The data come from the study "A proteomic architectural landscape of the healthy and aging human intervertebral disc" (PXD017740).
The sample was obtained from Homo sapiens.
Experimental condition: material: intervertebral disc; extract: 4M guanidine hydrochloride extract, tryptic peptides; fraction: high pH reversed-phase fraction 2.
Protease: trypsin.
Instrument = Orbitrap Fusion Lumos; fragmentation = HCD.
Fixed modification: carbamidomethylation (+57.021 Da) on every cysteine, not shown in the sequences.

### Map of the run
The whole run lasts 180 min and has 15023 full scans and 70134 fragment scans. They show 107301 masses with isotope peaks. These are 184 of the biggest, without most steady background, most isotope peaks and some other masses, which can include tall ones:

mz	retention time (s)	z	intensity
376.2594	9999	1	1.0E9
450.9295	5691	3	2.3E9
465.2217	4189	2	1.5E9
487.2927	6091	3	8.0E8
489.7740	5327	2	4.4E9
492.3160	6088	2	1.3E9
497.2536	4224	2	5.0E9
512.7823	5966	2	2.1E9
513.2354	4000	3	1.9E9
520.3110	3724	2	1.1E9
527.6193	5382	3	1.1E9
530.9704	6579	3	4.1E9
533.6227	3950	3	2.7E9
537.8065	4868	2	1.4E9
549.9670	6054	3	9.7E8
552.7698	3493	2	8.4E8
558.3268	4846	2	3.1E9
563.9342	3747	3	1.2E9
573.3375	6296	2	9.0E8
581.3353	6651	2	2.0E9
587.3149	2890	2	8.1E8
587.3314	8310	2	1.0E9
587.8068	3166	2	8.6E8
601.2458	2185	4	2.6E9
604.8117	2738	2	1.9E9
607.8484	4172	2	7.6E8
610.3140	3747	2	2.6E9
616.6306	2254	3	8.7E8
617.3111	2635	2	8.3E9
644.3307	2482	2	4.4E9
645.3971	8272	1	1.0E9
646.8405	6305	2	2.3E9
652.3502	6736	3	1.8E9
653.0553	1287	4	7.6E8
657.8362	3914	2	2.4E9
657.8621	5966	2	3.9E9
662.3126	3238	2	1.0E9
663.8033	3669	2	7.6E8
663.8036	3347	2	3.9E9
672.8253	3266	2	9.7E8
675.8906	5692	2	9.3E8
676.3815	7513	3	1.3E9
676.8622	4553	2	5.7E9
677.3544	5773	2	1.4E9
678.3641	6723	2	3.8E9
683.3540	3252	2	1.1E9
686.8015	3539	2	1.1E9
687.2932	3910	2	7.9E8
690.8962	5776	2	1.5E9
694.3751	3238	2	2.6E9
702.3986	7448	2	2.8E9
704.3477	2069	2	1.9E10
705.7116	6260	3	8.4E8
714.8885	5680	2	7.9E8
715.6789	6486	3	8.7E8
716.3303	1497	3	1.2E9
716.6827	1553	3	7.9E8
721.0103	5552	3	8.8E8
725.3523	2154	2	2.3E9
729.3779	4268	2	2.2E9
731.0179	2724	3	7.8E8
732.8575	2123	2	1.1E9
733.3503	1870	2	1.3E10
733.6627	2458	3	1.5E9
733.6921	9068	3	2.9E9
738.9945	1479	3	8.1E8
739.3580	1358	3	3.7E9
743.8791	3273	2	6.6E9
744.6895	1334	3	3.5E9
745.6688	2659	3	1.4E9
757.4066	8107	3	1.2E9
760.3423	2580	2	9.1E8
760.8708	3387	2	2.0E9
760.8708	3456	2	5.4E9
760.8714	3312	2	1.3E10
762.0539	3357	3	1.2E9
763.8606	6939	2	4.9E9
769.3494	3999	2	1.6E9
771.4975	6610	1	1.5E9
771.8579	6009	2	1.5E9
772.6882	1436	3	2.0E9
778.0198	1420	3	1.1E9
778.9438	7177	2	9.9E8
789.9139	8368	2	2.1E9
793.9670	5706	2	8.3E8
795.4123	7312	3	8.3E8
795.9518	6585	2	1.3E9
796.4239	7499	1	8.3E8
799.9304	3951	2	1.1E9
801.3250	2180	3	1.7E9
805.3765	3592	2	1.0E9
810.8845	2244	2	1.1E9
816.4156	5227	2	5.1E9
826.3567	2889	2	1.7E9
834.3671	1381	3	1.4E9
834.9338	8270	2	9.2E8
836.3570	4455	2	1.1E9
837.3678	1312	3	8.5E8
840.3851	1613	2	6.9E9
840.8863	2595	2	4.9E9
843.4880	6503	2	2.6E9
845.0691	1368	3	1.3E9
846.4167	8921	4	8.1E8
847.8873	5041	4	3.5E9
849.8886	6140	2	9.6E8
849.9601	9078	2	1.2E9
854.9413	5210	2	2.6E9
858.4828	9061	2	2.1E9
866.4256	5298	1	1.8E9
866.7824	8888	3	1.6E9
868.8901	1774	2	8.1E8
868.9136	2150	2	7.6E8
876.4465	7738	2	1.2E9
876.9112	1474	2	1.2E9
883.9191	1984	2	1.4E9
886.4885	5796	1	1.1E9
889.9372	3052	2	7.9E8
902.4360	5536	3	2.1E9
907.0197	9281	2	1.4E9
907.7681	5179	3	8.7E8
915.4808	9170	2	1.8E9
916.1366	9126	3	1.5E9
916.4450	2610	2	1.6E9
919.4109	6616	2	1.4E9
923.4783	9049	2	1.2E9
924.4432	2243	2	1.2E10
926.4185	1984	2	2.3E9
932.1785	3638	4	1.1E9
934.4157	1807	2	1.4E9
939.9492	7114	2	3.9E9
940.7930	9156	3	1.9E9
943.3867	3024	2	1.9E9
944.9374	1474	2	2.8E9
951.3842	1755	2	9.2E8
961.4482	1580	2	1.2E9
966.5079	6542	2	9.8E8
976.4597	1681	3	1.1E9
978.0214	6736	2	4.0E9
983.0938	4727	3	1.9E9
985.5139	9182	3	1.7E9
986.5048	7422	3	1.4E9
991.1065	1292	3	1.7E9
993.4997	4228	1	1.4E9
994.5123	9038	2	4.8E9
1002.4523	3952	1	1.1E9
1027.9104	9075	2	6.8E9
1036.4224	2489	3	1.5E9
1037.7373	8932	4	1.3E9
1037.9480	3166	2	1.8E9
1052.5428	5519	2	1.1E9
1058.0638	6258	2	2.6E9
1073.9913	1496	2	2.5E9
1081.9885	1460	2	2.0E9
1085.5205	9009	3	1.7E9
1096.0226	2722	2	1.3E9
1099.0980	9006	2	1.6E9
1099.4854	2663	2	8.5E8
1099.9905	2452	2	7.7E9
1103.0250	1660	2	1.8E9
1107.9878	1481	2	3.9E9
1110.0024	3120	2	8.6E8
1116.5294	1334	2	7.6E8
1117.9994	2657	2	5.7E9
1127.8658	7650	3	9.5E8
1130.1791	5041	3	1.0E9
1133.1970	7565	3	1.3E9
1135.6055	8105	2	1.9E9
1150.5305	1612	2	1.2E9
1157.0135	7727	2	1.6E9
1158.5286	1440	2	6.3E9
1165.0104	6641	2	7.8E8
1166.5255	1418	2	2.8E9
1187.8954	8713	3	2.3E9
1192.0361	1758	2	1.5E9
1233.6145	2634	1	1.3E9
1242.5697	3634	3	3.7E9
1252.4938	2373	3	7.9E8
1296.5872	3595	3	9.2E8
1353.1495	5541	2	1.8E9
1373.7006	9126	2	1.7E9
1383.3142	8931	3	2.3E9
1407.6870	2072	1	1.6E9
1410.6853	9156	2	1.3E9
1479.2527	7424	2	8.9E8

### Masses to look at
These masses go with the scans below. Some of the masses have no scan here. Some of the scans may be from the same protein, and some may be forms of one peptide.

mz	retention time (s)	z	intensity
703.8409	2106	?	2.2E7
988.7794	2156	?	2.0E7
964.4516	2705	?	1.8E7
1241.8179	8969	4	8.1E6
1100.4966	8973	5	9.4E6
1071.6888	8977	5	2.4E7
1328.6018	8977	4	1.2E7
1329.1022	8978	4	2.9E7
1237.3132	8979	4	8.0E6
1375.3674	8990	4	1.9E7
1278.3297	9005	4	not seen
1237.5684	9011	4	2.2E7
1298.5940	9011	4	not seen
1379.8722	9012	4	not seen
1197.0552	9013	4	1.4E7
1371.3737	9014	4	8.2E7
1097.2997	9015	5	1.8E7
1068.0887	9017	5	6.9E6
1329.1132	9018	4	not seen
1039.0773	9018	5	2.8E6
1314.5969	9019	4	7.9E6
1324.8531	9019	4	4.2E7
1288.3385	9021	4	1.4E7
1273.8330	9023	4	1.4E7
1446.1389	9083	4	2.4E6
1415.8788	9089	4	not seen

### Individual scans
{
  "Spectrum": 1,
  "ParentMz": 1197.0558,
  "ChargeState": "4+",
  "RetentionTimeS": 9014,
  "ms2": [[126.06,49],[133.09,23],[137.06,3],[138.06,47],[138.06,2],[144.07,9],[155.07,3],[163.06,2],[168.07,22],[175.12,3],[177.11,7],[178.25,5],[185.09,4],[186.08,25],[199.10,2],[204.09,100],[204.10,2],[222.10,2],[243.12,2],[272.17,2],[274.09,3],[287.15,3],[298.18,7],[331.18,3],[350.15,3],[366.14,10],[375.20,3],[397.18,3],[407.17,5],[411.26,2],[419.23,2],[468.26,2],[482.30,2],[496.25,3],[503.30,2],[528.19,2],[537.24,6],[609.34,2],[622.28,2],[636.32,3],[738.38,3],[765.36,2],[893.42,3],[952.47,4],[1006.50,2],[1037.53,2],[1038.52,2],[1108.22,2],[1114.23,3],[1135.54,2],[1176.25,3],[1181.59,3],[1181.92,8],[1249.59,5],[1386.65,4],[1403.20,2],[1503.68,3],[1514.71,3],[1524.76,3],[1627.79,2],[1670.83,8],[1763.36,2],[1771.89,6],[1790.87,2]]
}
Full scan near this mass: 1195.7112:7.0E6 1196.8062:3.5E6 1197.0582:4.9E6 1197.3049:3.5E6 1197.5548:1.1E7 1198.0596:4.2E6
Fragment matches: -
ID: no confident match

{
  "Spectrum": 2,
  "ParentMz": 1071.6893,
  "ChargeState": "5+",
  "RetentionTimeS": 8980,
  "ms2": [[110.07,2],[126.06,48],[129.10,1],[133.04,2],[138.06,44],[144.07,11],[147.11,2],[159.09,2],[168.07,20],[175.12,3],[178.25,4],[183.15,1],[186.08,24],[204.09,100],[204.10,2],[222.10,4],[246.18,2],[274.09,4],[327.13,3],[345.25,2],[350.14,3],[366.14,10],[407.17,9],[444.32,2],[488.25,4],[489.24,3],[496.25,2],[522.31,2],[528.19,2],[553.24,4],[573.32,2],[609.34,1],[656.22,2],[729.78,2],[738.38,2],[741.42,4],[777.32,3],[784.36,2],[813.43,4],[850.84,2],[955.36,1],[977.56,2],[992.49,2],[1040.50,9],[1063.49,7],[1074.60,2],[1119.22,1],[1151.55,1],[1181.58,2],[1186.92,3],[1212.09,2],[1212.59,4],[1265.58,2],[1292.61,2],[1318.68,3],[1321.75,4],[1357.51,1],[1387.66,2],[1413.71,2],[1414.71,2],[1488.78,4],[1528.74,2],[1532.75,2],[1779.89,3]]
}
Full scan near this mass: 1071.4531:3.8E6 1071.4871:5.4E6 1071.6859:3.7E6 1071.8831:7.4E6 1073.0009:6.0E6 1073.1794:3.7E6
Fragment matches:
mz,ion
175.12,y1 +R
553.24,y5
1265.58,y11
496.25,b5
609.34,b6 +L
738.38,b7 +E
489.24,y5-CH4SO
138.06,HexNAc fragment oxonium
144.07,HexNAc fragment oxonium
168.07,HexNAc-2H2O oxonium
186.08,HexNAc-H2O oxonium
204.09,HexNAc oxonium
366.14,HexHexNAc oxonium
528.19,Hex2HexNAc oxonium
1119.22,Y0^3
1186.92,Y1^3
1779.89,Y1^2
110.07,immonium H
ID: VPNNALEGLENLTALYLQHNEIQEVGSSM[+15.9949]R plus an N-glycan near 1997 Da; its composition is open, taking the precursor as the M+2 isotope peak, 90%

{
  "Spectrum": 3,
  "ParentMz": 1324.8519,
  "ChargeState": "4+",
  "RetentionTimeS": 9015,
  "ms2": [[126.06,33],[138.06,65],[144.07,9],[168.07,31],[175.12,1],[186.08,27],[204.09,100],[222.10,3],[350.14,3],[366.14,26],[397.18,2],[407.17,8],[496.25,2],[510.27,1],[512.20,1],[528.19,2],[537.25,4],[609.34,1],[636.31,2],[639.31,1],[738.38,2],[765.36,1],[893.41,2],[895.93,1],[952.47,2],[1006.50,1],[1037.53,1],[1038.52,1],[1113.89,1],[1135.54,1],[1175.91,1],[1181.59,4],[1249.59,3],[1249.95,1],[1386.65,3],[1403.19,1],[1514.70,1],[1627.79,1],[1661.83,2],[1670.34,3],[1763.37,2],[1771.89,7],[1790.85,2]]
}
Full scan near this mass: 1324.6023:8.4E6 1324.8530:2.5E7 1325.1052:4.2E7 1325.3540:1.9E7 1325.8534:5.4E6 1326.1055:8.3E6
Fragment matches:
mz,ion
175.12,y1 +R
537.25,y5
636.31,y6 +V
765.36,y7 +E
893.41,y8 +Q
1006.50,y9 +I
1135.54,y10 +E
1249.59,y11 +N
1386.65,y12 +H
1514.70,y13 +Q
1627.79,y14 +L
1790.85,y15 +Y
895.93,y15^2
952.47,y16^2 +L
1038.52,y18^2 +TA
496.25,b5
609.34,b6 +L
738.38,b7 +E
1037.53,b10 +GLE
138.06,HexNAc fragment oxonium
144.07,HexNAc fragment oxonium
168.07,HexNAc-2H2O oxonium
186.08,HexNAc-H2O oxonium
204.09,HexNAc oxonium
366.14,HexHexNAc oxonium
512.20,HexHexNAcFuc oxonium
528.19,Hex2HexNAc oxonium
1113.89,Y0^3
1181.59,Y1^3
1670.34,Y0^2
1771.89,Y1^2
397.18,PNNA internal
510.27,PNNAL internal
639.31,PNNALE internal
ID: VPNNALEGLENLTALYLQHNEIQEVGSSMR plus an N-glycan near 1956 Da; its composition is open, taking the precursor as the M+1 isotope peak, 90%

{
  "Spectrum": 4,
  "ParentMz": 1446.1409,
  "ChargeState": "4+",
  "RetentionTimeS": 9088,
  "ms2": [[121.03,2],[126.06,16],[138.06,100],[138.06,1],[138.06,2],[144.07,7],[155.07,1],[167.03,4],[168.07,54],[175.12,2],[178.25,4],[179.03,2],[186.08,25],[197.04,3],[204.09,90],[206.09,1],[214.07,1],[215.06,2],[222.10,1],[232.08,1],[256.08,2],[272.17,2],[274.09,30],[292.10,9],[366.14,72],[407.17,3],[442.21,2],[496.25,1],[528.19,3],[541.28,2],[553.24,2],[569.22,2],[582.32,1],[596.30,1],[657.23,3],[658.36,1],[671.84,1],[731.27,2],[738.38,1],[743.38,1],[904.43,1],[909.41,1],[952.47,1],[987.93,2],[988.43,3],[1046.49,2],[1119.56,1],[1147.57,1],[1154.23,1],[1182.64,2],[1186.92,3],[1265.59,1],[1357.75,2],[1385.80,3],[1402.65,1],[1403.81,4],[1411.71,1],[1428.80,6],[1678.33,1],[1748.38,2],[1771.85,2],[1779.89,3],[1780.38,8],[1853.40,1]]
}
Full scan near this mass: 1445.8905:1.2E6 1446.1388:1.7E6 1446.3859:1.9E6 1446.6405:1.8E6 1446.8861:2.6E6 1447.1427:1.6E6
Fragment matches:
mz,ion
175.12,y1 +R
553.24,y5
909.41,y8 +QEV
1265.59,y11 +NEI
1402.65,y12 +H
496.25,b5
738.38,b7 +LE
138.06,HexNAc fragment oxonium
144.07,HexNAc fragment oxonium
168.07,HexNAc-2H2O oxonium
186.08,HexNAc-H2O oxonium
204.09,HexNAc oxonium
366.14,HexHexNAc oxonium
528.19,Hex2HexNAc oxonium
1186.92,Y1^3
1678.33,Y0^2
1779.89,Y1^2
1780.38,Y1^2+i
ID: VPNNALEGLENLTALYLQHNEIQEVGSSM[+15.9949]R plus an N-glycan near 2426 Da; its composition is open, 90%

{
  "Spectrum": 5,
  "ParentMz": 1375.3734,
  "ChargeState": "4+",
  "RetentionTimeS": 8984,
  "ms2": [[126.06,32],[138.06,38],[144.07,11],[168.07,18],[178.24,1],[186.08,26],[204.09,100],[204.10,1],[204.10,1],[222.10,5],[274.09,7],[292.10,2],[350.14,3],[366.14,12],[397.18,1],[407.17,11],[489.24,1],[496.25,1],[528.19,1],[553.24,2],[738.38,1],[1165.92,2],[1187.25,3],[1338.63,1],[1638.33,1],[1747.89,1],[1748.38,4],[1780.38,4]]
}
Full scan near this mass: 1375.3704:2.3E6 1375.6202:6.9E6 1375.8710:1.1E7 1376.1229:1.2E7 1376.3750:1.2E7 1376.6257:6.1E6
Fragment matches: -
ID: unknown

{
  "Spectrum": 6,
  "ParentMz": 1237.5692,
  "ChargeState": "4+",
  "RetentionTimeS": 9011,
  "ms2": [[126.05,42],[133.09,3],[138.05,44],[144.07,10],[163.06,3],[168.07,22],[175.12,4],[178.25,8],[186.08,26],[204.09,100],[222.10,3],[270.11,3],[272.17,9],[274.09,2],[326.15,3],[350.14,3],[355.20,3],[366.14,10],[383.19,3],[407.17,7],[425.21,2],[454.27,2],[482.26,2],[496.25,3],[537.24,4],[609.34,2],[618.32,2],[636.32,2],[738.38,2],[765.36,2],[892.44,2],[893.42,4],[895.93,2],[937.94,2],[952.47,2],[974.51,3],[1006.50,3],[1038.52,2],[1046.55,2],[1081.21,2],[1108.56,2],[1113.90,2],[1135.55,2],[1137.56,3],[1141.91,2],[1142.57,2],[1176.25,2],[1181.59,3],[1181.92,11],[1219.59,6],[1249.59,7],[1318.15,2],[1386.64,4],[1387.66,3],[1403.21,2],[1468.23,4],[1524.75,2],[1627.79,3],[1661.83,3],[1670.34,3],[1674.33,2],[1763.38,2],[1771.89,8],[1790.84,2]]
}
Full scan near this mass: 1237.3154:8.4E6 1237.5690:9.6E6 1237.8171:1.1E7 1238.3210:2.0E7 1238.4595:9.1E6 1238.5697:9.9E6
Fragment matches:
mz,ion
175.12,y1 +R
537.24,y5
636.32,y6 +V
765.36,y7 +E
893.42,y8 +Q
1006.50,y9 +I
1135.55,y10 +E
1249.59,y11 +N
1386.64,y12 +H
1627.79,y14 +LQ
1790.84,y15 +Y
895.93,y15^2
952.47,y16^2 +L
1038.52,y18^2 +TA
425.21,b4
496.25,b5 +A
609.34,b6 +L
738.38,b7 +E
138.05,HexNAc fragment oxonium
144.07,HexNAc fragment oxonium
168.07,HexNAc-2H2O oxonium
186.08,HexNAc-H2O oxonium
204.09,HexNAc oxonium
366.14,HexHexNAc oxonium
1113.90,Y0^3
1181.59,Y1^3
1670.34,Y0^2
1771.89,Y1^2
326.15,PNN internal
1181.92,Y1^3+i
ID: VPNNALEGLENLTALYLQHNEIQEVGSSMR plus an N-glycan near 1607 Da; its composition is open, taking the precursor as the M+1 isotope peak, 90%

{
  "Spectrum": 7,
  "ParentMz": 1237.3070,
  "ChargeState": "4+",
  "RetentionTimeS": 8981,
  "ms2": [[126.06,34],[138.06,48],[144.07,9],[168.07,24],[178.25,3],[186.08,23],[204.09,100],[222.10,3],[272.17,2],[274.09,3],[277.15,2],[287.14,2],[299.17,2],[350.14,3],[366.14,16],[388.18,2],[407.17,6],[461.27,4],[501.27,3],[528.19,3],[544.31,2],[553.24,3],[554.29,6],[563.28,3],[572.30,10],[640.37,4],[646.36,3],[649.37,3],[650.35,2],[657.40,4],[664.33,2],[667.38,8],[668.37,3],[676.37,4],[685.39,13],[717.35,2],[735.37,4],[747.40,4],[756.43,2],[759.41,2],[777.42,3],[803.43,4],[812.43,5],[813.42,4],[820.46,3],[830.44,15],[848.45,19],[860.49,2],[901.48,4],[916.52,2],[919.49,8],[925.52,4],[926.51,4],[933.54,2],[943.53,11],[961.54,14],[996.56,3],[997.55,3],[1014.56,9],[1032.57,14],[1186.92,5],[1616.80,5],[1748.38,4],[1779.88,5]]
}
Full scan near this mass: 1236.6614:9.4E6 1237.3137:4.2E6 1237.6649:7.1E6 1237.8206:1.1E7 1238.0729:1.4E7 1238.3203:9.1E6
Fragment matches: -
ID: unknown

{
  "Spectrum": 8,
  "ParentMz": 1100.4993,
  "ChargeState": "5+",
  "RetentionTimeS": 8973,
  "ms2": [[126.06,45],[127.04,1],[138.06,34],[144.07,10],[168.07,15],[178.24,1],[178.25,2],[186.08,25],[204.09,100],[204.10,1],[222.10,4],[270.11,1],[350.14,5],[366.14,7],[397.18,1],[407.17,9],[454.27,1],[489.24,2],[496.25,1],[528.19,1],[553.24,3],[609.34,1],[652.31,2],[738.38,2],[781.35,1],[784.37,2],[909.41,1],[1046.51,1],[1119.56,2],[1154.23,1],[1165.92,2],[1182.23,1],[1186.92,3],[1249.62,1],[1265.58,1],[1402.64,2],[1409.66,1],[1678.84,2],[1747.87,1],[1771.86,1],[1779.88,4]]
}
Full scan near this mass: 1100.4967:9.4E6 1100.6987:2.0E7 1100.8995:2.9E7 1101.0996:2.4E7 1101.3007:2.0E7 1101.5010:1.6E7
Fragment matches: -
ID: no confident match

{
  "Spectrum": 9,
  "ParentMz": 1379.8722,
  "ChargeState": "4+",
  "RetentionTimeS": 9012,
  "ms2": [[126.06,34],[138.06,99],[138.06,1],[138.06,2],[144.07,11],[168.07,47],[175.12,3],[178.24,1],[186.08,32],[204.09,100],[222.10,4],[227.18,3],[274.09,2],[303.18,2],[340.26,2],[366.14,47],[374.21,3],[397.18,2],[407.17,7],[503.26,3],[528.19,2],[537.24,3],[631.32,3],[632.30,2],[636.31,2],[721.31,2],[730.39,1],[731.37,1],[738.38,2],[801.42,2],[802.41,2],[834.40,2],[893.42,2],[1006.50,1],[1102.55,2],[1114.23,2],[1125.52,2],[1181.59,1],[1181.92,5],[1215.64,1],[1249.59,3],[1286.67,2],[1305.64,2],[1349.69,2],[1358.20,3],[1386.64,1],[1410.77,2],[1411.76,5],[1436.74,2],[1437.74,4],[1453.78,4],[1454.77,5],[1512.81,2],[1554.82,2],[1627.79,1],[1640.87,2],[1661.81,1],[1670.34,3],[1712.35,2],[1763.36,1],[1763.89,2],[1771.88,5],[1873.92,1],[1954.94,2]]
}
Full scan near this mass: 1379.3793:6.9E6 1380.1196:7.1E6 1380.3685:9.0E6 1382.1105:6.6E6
Fragment matches:
mz,ion
175.12,y1 +R
537.24,y5
636.31,y6 +V
893.42,y8 +QE
1006.50,y9 +I
1249.59,y11 +NE
1386.64,y12 +H
1627.79,y14 +LQ
738.38,b7
1436.74,b14
138.06,HexNAc fragment oxonium
144.07,HexNAc fragment oxonium
168.07,HexNAc-2H2O oxonium
186.08,HexNAc-H2O oxonium
204.09,HexNAc oxonium
366.14,HexHexNAc oxonium
528.19,Hex2HexNAc oxonium
1181.59,Y1^3
1670.34,Y0^2
1771.88,Y1^2
397.18,PNNA internal
1181.92,Y1^3+i
ID: VPNNALEGLENLTALYLQHNEIQEVGSSMR carrying about 2175 Da of N-glycan of unsettled composition, taking the precursor as the M+2 isotope peak, 90%

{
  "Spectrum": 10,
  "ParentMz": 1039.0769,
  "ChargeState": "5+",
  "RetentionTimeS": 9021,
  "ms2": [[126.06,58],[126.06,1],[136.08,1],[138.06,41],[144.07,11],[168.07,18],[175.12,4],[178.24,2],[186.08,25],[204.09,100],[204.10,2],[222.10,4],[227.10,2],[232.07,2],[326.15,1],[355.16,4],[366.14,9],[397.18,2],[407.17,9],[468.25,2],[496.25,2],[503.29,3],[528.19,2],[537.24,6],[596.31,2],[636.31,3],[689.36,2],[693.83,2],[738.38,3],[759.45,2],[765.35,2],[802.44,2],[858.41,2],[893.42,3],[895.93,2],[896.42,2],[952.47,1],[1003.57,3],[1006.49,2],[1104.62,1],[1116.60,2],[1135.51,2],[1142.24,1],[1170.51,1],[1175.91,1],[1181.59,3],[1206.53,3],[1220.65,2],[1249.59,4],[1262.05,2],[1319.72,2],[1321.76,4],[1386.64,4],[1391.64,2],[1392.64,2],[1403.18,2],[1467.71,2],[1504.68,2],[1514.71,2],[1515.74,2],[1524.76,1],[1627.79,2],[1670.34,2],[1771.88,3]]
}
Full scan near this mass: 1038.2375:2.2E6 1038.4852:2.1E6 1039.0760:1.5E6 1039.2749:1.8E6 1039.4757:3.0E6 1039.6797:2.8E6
Fragment matches:
mz,ion
175.12,y1 +R
537.24,y5
636.31,y6 +V
765.35,y7 +E
893.42,y8 +Q
1006.49,y9 +I
1249.59,y11 +NE
1386.64,y12 +H
693.83,y12^2
1514.71,y13 +Q
1627.79,y14 +L
895.93,y15^2 +Y
952.47,y16^2 +L
496.25,b5
738.38,b7 +LE
138.06,HexNAc fragment oxonium
144.07,HexNAc fragment oxonium
168.07,HexNAc-2H2O oxonium
186.08,HexNAc-H2O oxonium
204.09,HexNAc oxonium
366.14,HexHexNAc oxonium
528.19,Hex2HexNAc oxonium
1181.59,Y1^3
1670.34,Y0^2
1771.88,Y1^2
326.15,PNN internal
397.18,PNNA internal
136.08,immonium Y
896.42,y15^2+i
ID: VPNNALEGLENLTALYLQHNEIQEVGSSMR with an N-glycan of about 1851 Da, composition not settled, taking the precursor as the M+1 isotope peak, 90%

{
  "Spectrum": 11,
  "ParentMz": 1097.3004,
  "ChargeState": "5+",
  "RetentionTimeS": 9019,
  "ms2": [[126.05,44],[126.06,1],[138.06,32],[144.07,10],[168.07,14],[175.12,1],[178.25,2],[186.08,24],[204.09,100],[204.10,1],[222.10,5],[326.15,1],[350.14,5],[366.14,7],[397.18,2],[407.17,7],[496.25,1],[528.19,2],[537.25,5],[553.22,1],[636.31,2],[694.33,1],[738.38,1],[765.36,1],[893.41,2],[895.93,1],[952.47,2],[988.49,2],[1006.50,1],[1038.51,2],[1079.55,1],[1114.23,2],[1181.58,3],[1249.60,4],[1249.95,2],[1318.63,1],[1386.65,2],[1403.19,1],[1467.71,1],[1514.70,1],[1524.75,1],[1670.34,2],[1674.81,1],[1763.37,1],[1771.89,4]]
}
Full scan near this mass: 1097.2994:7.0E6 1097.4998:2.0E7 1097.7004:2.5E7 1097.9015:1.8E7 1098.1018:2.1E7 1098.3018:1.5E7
Fragment matches:
mz,ion
175.12,y1 +R
537.25,y5
636.31,y6 +V
765.36,y7 +E
893.41,y8 +Q
1006.50,y9 +I
1386.65,y12 +HNE
1514.70,y13 +Q
895.93,y15^2 +YL
952.47,y16^2 +L
1038.51,y18^2 +TA
496.25,b5
738.38,b7 +LE
988.49,y9-H2O
138.06,HexNAc fragment oxonium
144.07,HexNAc fragment oxonium
168.07,HexNAc-2H2O oxonium
186.08,HexNAc-H2O oxonium
204.09,HexNAc oxonium
366.14,HexHexNAc oxonium
528.19,Hex2HexNAc oxonium
1181.58,Y1^3
1670.34,Y0^2
1771.89,Y1^2
326.15,PNN internal
397.18,PNNA internal
ID: VPNNALEGLENLTALYLQHNEIQEVGSSMR with an N-glycan of about 2143 Da, composition not settled, 90%

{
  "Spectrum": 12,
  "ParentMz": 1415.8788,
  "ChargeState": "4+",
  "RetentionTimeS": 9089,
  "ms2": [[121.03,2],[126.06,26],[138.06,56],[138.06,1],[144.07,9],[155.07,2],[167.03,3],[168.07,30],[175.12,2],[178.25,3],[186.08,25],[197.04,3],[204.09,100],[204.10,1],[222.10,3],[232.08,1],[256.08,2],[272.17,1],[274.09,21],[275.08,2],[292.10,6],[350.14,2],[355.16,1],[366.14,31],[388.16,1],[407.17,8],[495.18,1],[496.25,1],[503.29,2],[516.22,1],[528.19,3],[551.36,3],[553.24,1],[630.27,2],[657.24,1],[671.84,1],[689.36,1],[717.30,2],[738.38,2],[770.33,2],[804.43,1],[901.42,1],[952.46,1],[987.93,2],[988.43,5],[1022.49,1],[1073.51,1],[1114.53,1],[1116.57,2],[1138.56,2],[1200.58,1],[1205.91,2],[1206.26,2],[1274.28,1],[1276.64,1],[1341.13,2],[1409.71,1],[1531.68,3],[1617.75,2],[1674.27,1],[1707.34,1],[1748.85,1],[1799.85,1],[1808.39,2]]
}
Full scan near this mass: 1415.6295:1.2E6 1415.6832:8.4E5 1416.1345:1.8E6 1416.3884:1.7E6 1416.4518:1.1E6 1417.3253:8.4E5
Fragment matches: -
ID: unidentified

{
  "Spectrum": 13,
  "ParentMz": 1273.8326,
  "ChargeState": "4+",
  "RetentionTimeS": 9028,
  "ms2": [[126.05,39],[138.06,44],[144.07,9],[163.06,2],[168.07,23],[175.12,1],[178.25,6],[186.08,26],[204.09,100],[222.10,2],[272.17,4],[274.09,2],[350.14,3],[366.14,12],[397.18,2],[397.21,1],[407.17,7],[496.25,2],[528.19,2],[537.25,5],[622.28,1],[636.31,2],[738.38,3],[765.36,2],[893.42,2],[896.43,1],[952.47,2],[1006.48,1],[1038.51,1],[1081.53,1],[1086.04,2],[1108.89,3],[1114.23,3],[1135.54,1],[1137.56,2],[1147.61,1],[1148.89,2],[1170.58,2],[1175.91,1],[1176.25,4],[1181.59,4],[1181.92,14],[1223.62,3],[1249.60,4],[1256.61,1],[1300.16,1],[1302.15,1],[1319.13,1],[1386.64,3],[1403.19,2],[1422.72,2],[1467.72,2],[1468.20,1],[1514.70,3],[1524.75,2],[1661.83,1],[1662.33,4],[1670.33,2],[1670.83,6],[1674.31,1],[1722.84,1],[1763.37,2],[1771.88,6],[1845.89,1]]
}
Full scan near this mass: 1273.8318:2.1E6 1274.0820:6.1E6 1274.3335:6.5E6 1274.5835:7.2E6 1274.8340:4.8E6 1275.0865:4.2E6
Fragment matches:
mz,ion
175.12,y1 +R
537.25,y5
636.31,y6 +V
765.36,y7 +E
893.42,y8 +Q
1135.54,y10 +EI
1386.64,y12 +HN
1514.70,y13 +Q
952.47,y16^2 +LYL
1038.51,y18^2 +TA
1422.72,y25^2
496.25,b5
738.38,b7 +LE
1086.04,y19-H2O^2
138.06,HexNAc fragment oxonium
144.07,HexNAc fragment oxonium
168.07,HexNAc-2H2O oxonium
186.08,HexNAc-H2O oxonium
204.09,HexNAc oxonium
366.14,HexHexNAc oxonium
528.19,Hex2HexNAc oxonium
1181.59,Y1^3
1670.33,Y0^2
1771.88,Y1^2
397.18,PNNA internal
1181.92,Y1^3+i
1670.83,Y0^2+i
ID: VPNNALEGLENLTALYLQHNEIQEVGSSMR plus an N-glycan near 1753 Da; its composition is open, 90%

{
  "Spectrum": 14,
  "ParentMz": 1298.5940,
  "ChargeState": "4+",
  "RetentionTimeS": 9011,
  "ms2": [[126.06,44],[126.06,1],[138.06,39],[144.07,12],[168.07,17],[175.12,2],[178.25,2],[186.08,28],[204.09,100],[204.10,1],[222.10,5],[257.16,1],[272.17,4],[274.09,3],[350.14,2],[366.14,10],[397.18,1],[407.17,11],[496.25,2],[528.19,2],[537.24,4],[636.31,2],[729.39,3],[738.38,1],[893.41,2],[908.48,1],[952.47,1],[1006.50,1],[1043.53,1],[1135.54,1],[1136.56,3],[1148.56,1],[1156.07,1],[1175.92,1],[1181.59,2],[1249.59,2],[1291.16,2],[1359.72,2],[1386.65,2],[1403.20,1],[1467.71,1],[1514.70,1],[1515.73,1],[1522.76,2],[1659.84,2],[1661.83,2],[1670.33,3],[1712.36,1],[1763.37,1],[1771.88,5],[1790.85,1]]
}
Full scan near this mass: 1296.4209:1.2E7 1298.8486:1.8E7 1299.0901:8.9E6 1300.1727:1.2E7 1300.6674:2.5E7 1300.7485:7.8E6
Fragment matches:
mz,ion
175.12,y1 +R
537.24,y5
636.31,y6 +V
893.41,y8 +QE
1006.50,y9 +I
1135.54,y10 +E
1249.59,y11 +N
1386.65,y12 +H
1514.70,y13 +Q
1790.85,y15 +YL
952.47,y16^2 +L
496.25,b5
738.38,b7 +LE
908.48,b9 +GL
138.06,HexNAc fragment oxonium
144.07,HexNAc fragment oxonium
168.07,HexNAc-2H2O oxonium
186.08,HexNAc-H2O oxonium
204.09,HexNAc oxonium
366.14,HexHexNAc oxonium
528.19,Hex2HexNAc oxonium
1181.59,Y1^3
1670.33,Y0^2
1771.88,Y1^2
397.18,PNNA internal
ID: VPNNALEGLENLTALYLQHNEIQEVGSSMR carrying about 1851 Da of N-glycan of unsettled composition, taking the precursor as the M+1 isotope peak, 90%

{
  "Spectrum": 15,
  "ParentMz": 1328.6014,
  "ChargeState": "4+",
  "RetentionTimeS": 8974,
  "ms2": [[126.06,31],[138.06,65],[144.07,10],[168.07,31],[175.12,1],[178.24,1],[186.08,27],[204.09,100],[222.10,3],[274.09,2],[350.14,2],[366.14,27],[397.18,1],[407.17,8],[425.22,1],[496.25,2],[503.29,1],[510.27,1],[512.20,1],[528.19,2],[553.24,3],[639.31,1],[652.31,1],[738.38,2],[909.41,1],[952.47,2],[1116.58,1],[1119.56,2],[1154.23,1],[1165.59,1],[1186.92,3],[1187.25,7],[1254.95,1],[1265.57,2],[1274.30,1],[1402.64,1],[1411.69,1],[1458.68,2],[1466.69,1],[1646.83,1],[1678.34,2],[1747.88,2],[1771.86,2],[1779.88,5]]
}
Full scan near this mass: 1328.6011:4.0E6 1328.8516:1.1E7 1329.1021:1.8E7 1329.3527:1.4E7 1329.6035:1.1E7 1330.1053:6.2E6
Fragment matches:
mz,ion
175.12,y1 +R
553.24,y5
652.31,y6 +V
909.41,y8 +QE
1265.57,y11 +NEI
1402.64,y12 +H
425.22,b4
496.25,b5 +A
738.38,b7 +LE
138.06,HexNAc fragment oxonium
144.07,HexNAc fragment oxonium
168.07,HexNAc-2H2O oxonium
186.08,HexNAc-H2O oxonium
204.09,HexNAc oxonium
366.14,HexHexNAc oxonium
512.20,HexHexNAcFuc oxonium
528.19,Hex2HexNAc oxonium
1186.92,Y1^3
1678.34,Y0^2
1779.88,Y1^2
397.18,PNNA internal
510.27,PNNAL internal
639.31,PNNALE internal
1187.25,Y1^3+i
ID: VPNNALEGLENLTALYLQHNEIQEVGSSM[+15.9949]R with an N-glycan of about 1956 Da, composition not settled, 90%

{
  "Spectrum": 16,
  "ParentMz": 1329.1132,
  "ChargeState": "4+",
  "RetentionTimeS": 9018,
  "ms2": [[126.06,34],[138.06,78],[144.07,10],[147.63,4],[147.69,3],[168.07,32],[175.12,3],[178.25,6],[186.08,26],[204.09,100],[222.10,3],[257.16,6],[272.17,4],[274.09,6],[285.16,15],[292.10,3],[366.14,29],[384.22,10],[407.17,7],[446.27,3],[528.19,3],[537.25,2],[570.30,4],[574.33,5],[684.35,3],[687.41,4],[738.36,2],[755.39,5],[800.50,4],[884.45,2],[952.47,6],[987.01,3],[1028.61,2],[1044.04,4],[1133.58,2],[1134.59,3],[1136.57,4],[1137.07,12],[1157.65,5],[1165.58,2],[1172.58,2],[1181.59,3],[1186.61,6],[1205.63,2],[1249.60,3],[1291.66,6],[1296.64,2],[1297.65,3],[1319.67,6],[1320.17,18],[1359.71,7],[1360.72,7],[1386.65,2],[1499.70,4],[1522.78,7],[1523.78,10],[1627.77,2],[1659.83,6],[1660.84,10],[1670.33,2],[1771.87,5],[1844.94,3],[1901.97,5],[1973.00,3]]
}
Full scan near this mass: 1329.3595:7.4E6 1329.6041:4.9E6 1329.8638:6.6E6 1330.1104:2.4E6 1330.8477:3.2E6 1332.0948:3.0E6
Fragment matches:
mz,ion
175.12,y1 +R
537.25,y5
1249.60,y11
1386.65,y12 +H
1627.77,y14 +LQ
952.47,y16^2 +LY
1133.58,b11-H2O
138.06,HexNAc fragment oxonium
144.07,HexNAc fragment oxonium
168.07,HexNAc-2H2O oxonium
186.08,HexNAc-H2O oxonium
204.09,HexNAc oxonium
366.14,HexHexNAc oxonium
528.19,Hex2HexNAc oxonium
1181.59,Y1^3
1670.33,Y0^2
1771.87,Y1^2
1844.94,Y1+Fuc^2
ID: VPNNALEGLENLTALYLQHNEIQEVGSSMR plus an N-glycan near 1972 Da; its composition is open, taking the precursor as the M+2 isotope peak, 90%

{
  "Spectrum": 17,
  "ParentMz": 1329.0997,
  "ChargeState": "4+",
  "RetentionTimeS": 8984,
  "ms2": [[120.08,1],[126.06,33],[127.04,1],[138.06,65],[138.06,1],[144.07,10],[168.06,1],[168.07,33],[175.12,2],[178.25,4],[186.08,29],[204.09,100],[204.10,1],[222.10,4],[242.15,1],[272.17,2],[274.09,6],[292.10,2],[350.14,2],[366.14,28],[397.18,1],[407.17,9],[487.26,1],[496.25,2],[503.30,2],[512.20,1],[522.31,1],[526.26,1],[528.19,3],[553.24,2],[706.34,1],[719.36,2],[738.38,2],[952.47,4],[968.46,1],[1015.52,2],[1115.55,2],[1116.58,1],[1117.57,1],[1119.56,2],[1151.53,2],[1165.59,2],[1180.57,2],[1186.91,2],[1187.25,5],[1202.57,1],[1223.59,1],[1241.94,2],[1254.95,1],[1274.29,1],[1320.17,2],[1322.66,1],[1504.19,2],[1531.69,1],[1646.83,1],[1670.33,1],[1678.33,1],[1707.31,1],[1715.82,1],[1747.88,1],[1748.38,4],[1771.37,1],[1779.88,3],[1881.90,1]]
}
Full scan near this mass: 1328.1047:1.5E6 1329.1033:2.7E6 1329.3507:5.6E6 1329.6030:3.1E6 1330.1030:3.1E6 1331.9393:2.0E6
Fragment matches: -
ID: unknown

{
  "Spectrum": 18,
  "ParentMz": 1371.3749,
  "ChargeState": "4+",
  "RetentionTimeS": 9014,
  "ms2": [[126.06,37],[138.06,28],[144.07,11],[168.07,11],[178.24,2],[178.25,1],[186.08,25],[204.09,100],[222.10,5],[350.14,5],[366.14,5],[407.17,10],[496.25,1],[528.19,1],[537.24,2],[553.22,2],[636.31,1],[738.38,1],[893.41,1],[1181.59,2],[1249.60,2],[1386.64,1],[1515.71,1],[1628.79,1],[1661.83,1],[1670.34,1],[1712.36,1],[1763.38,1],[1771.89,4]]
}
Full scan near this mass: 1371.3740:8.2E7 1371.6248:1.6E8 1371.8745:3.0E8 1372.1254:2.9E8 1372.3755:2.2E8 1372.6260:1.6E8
Fragment matches:
mz,ion
537.24,y5
636.31,y6 +V
893.41,y8 +QE
1249.60,y11 +NEI
1386.64,y12 +H
496.25,b5
738.38,b7 +LE
138.06,HexNAc fragment oxonium
144.07,HexNAc fragment oxonium
168.07,HexNAc-2H2O oxonium
186.08,HexNAc-H2O oxonium
204.09,HexNAc oxonium
366.14,HexHexNAc oxonium
528.19,Hex2HexNAc oxonium
1181.59,Y1^3
1670.34,Y0^2
1771.89,Y1^2
ID: VPNNALEGLENLTALYLQHNEIQEVGSSMR, glycosylated (about 2143 Da of glycan, composition uncertain), 90%

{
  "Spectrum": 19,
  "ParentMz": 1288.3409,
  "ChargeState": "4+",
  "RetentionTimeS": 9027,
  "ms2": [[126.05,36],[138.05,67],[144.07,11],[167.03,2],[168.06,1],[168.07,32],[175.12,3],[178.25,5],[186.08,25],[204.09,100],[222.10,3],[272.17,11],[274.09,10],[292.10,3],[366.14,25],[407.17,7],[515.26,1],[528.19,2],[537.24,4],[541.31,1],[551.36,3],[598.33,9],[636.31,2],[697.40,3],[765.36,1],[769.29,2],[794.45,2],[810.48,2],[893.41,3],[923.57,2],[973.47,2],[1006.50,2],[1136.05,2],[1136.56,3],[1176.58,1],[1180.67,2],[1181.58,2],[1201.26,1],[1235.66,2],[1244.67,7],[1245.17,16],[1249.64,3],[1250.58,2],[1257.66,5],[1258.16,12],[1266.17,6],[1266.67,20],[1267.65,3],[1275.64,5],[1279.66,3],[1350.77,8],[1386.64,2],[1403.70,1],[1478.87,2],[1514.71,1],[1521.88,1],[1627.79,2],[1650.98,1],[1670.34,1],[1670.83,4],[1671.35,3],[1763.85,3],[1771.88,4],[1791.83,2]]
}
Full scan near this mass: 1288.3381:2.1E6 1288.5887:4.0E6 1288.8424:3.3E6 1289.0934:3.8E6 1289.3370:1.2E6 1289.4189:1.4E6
Fragment matches:
mz,ion
175.12,y1 +R
537.24,y5
636.31,y6 +V
765.36,y7 +E
893.41,y8 +Q
1006.50,y9 +I
1386.64,y12 +HNE
1627.79,y14 +LQ
1279.66,b23-NH3^2
138.05,HexNAc fragment oxonium
144.07,HexNAc fragment oxonium
168.07,HexNAc-2H2O oxonium
186.08,HexNAc-H2O oxonium
204.09,HexNAc oxonium
366.14,HexHexNAc oxonium
528.19,Hex2HexNAc oxonium
1181.58,Y1^3
1670.34,Y0^2
1771.88,Y1^2
ID: VPNNALEGLENLTALYLQHNEIQEVGSSMR carrying about 1810 Da of N-glycan of unsettled composition, taking the precursor as the M+1 isotope peak, 90%

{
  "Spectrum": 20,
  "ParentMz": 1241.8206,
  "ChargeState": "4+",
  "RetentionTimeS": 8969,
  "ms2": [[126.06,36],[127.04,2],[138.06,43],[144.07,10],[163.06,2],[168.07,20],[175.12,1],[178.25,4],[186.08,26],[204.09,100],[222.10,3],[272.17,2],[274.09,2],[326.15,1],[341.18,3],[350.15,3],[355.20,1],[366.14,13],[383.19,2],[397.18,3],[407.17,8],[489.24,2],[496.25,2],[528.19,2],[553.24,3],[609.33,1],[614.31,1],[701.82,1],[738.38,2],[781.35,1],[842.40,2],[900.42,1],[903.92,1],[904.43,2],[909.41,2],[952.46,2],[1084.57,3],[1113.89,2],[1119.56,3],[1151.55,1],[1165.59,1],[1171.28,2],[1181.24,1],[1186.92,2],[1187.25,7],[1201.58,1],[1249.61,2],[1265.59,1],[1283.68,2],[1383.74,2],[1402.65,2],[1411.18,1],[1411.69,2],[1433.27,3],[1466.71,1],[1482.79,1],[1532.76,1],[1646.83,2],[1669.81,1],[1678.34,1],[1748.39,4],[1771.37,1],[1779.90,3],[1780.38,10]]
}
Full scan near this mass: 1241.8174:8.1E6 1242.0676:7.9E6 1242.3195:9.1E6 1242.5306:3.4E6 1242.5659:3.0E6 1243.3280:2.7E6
Fragment matches:
mz,ion
175.12,y1 +R
553.24,y5
781.35,y7 +EV
909.41,y8 +Q
1265.59,y11 +NEI
1402.65,y12 +H
701.82,y12^2
903.92,y15^2 +YLQ
496.25,b5
609.33,b6 +L
738.38,b7 +E
489.24,y5-CH4SO
1201.58,y11-CH4SO
138.06,HexNAc fragment oxonium
144.07,HexNAc fragment oxonium
168.07,HexNAc-2H2O oxonium
186.08,HexNAc-H2O oxonium
204.09,HexNAc oxonium
366.14,HexHexNAc oxonium
528.19,Hex2HexNAc oxonium
1186.92,Y1^3
1678.34,Y0^2
326.15,PNN internal
397.18,PNNA internal
904.43,y15^2+i
1187.25,Y1^3+i
ID: VPNNALEGLENLTALYLQHNEIQEVGSSM[+15.9949]R, glycosylated (about 1607 Da of glycan, composition uncertain), taking the precursor as the M+2 isotope peak, 90%

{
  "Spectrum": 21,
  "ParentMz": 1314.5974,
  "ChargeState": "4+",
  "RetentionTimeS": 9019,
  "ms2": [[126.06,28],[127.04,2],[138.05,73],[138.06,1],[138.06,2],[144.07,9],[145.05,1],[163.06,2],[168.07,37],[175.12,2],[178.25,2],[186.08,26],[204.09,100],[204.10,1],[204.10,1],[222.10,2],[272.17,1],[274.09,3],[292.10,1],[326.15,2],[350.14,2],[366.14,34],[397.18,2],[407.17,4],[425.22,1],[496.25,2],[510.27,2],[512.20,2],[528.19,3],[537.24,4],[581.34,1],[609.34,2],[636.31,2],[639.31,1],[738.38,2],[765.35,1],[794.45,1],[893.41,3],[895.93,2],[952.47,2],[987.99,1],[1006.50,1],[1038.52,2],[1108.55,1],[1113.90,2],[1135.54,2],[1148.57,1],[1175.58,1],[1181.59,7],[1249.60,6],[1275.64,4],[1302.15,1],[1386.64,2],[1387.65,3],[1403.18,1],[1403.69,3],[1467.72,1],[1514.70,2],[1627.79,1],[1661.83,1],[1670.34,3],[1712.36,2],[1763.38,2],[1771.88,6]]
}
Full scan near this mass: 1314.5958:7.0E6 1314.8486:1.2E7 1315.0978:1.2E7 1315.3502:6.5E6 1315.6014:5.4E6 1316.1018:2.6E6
Fragment matches:
mz,ion
175.12,y1 +R
537.24,y5
636.31,y6 +V
765.35,y7 +E
893.41,y8 +Q
1006.50,y9 +I
1135.54,y10 +E
1386.64,y12 +HN
1514.70,y13 +Q
1627.79,y14 +L
895.93,y15^2 +Y
952.47,y16^2 +L
987.99,y17^2 +A
1038.52,y18^2 +T
425.22,b4
496.25,b5 +A
609.34,b6 +L
738.38,b7 +E
581.34,a6
138.05,HexNAc fragment oxonium
144.07,HexNAc fragment oxonium
168.07,HexNAc-2H2O oxonium
186.08,HexNAc-H2O oxonium
204.09,HexNAc oxonium
366.14,HexHexNAc oxonium
512.20,HexHexNAcFuc oxonium
528.19,Hex2HexNAc oxonium
1113.90,Y0^3
1181.59,Y1^3
1670.34,Y0^2
1771.88,Y1^2
326.15,PNN internal
397.18,PNNA internal
510.27,PNNAL internal
639.31,PNNALE internal
1387.65,y12+i
ID: VPNNALEGLENLTALYLQHNEIQEVGSSMR plus an N-glycan near 1915 Da; its composition is open, taking the precursor as the M+1 isotope peak, 90%

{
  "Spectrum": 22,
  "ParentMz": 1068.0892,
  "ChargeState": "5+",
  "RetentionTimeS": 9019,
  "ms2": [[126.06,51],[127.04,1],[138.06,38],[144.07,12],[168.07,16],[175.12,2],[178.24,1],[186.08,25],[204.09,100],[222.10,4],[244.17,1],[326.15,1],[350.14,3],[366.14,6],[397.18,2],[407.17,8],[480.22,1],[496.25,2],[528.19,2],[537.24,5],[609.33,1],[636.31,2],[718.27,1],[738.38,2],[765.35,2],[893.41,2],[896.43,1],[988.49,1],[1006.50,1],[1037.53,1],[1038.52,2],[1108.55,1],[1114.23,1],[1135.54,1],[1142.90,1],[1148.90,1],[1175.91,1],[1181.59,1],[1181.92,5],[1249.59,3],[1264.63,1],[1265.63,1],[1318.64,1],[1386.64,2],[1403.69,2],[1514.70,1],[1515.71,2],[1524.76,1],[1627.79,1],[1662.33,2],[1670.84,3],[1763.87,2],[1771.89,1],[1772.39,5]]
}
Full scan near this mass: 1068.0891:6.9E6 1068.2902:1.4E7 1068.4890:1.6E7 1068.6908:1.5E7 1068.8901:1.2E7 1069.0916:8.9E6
Fragment matches: -
ID: no confident match

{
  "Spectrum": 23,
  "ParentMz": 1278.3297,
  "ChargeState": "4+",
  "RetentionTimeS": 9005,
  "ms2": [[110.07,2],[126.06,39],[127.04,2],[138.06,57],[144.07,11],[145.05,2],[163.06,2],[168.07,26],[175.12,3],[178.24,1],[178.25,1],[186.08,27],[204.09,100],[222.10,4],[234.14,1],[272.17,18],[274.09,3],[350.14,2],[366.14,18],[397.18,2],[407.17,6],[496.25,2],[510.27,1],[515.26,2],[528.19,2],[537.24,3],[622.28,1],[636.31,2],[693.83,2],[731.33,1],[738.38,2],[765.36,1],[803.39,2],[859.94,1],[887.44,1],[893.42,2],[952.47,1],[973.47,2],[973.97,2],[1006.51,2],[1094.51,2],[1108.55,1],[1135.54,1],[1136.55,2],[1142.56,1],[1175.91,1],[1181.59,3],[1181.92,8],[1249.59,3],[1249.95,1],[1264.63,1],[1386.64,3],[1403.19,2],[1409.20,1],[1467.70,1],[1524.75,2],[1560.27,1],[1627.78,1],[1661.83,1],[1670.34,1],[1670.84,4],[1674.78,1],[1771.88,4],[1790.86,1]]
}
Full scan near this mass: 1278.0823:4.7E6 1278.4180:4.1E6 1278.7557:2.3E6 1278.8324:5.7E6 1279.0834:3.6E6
Fragment matches:
mz,ion
175.12,y1 +R
537.24,y5
636.31,y6 +V
765.36,y7 +E
893.42,y8 +Q
1006.51,y9 +I
1135.54,y10 +E
1249.59,y11 +N
1386.64,y12 +H
693.83,y12^2
1627.78,y14 +LQ
1790.86,y15 +Y
952.47,y16^2 +L
496.25,b5
738.38,b7 +LE
138.06,HexNAc fragment oxonium
144.07,HexNAc fragment oxonium
168.07,HexNAc-2H2O oxonium
186.08,HexNAc-H2O oxonium
204.09,HexNAc oxonium
366.14,HexHexNAc oxonium
528.19,Hex2HexNAc oxonium
1181.59,Y1^3
1670.34,Y0^2
1771.88,Y1^2
397.18,PNNA internal
510.27,PNNAL internal
110.07,immonium H
1181.92,Y1^3+i
1670.84,Y0^2+i
ID: VPNNALEGLENLTALYLQHNEIQEVGSSMR with an N-glycan of about 1769 Da, composition not settled, taking the precursor as the M+2 isotope peak, 90%

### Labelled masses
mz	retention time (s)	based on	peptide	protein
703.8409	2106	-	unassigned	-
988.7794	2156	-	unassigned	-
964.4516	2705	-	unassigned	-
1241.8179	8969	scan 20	VPNNALEGLENLTALYLQHNEIQEVGSSM[+15.9949]R with an N-glycan of about 1607 Da, composition not settled, taking the precursor as the M+2 isotope peak	FMOD
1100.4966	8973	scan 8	unassigned	-
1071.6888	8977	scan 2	VPNNALEGLENLTALYLQHNEIQEVGSSM[+15.9949]R carrying about 1997 Da of N-glycan of unsettled composition, taking the precursor as the M+2 isotope peak	FMOD
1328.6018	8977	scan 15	VPNNALEGLENLTALYLQHNEIQEVGSSM[+15.9949]R carrying about 1956 Da of N-glycan of unsettled composition	FMOD
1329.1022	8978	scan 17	unassigned	-
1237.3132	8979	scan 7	unassigned	-
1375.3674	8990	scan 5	unassigned	-
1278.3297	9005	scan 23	VPNNALEGLENLTALYLQHNEIQEVGSSMR, glycosylated (about 1769 Da of glycan, composition uncertain), taking the precursor as the M+2 isotope peak	FMOD
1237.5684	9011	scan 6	VPNNALEGLENLTALYLQHNEIQEVGSSMR carrying about 1607 Da of N-glycan of unsettled composition, taking the precursor as the M+1 isotope peak	FMOD
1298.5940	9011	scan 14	VPNNALEGLENLTALYLQHNEIQEVGSSMR with an N-glycan of about 1851 Da, composition not settled, taking the precursor as the M+1 isotope peak	FMOD
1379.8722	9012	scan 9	VPNNALEGLENLTALYLQHNEIQEVGSSMR, glycosylated (about 2175 Da of glycan, composition uncertain), taking the precursor as the M+2 isotope peak	FMOD
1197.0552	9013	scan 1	unassigned	-
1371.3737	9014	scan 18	VPNNALEGLENLTALYLQHNEIQEVGSSMR plus an N-glycan near 2143 Da; its composition is open	FMOD
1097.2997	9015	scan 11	VPNNALEGLENLTALYLQHNEIQEVGSSMR carrying about 2143 Da of N-glycan of unsettled composition	FMOD
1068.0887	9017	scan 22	unassigned	-
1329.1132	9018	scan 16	VPNNALEGLENLTALYLQHNEIQEVGSSMR plus an N-glycan near 1972 Da; its composition is open, taking the precursor as the M+2 isotope peak	FMOD
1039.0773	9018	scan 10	VPNNALEGLENLTALYLQHNEIQEVGSSMR plus an N-glycan near 1851 Da; its composition is open, taking the precursor as the M+1 isotope peak	FMOD
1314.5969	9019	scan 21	VPNNALEGLENLTALYLQHNEIQEVGSSMR, glycosylated (about 1915 Da of glycan, composition uncertain), taking the precursor as the M+1 isotope peak	FMOD
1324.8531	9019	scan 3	VPNNALEGLENLTALYLQHNEIQEVGSSMR carrying about 1956 Da of N-glycan of unsettled composition, taking the precursor as the M+1 isotope peak	FMOD
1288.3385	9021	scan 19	VPNNALEGLENLTALYLQHNEIQEVGSSMR plus an N-glycan near 1810 Da; its composition is open, taking the precursor as the M+1 isotope peak	FMOD
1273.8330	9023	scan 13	VPNNALEGLENLTALYLQHNEIQEVGSSMR, glycosylated (about 1753 Da of glycan, composition uncertain)	FMOD
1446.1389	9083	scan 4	VPNNALEGLENLTALYLQHNEIQEVGSSM[+15.9949]R plus an N-glycan near 2426 Da; its composition is open	FMOD
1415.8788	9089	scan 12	unassigned	-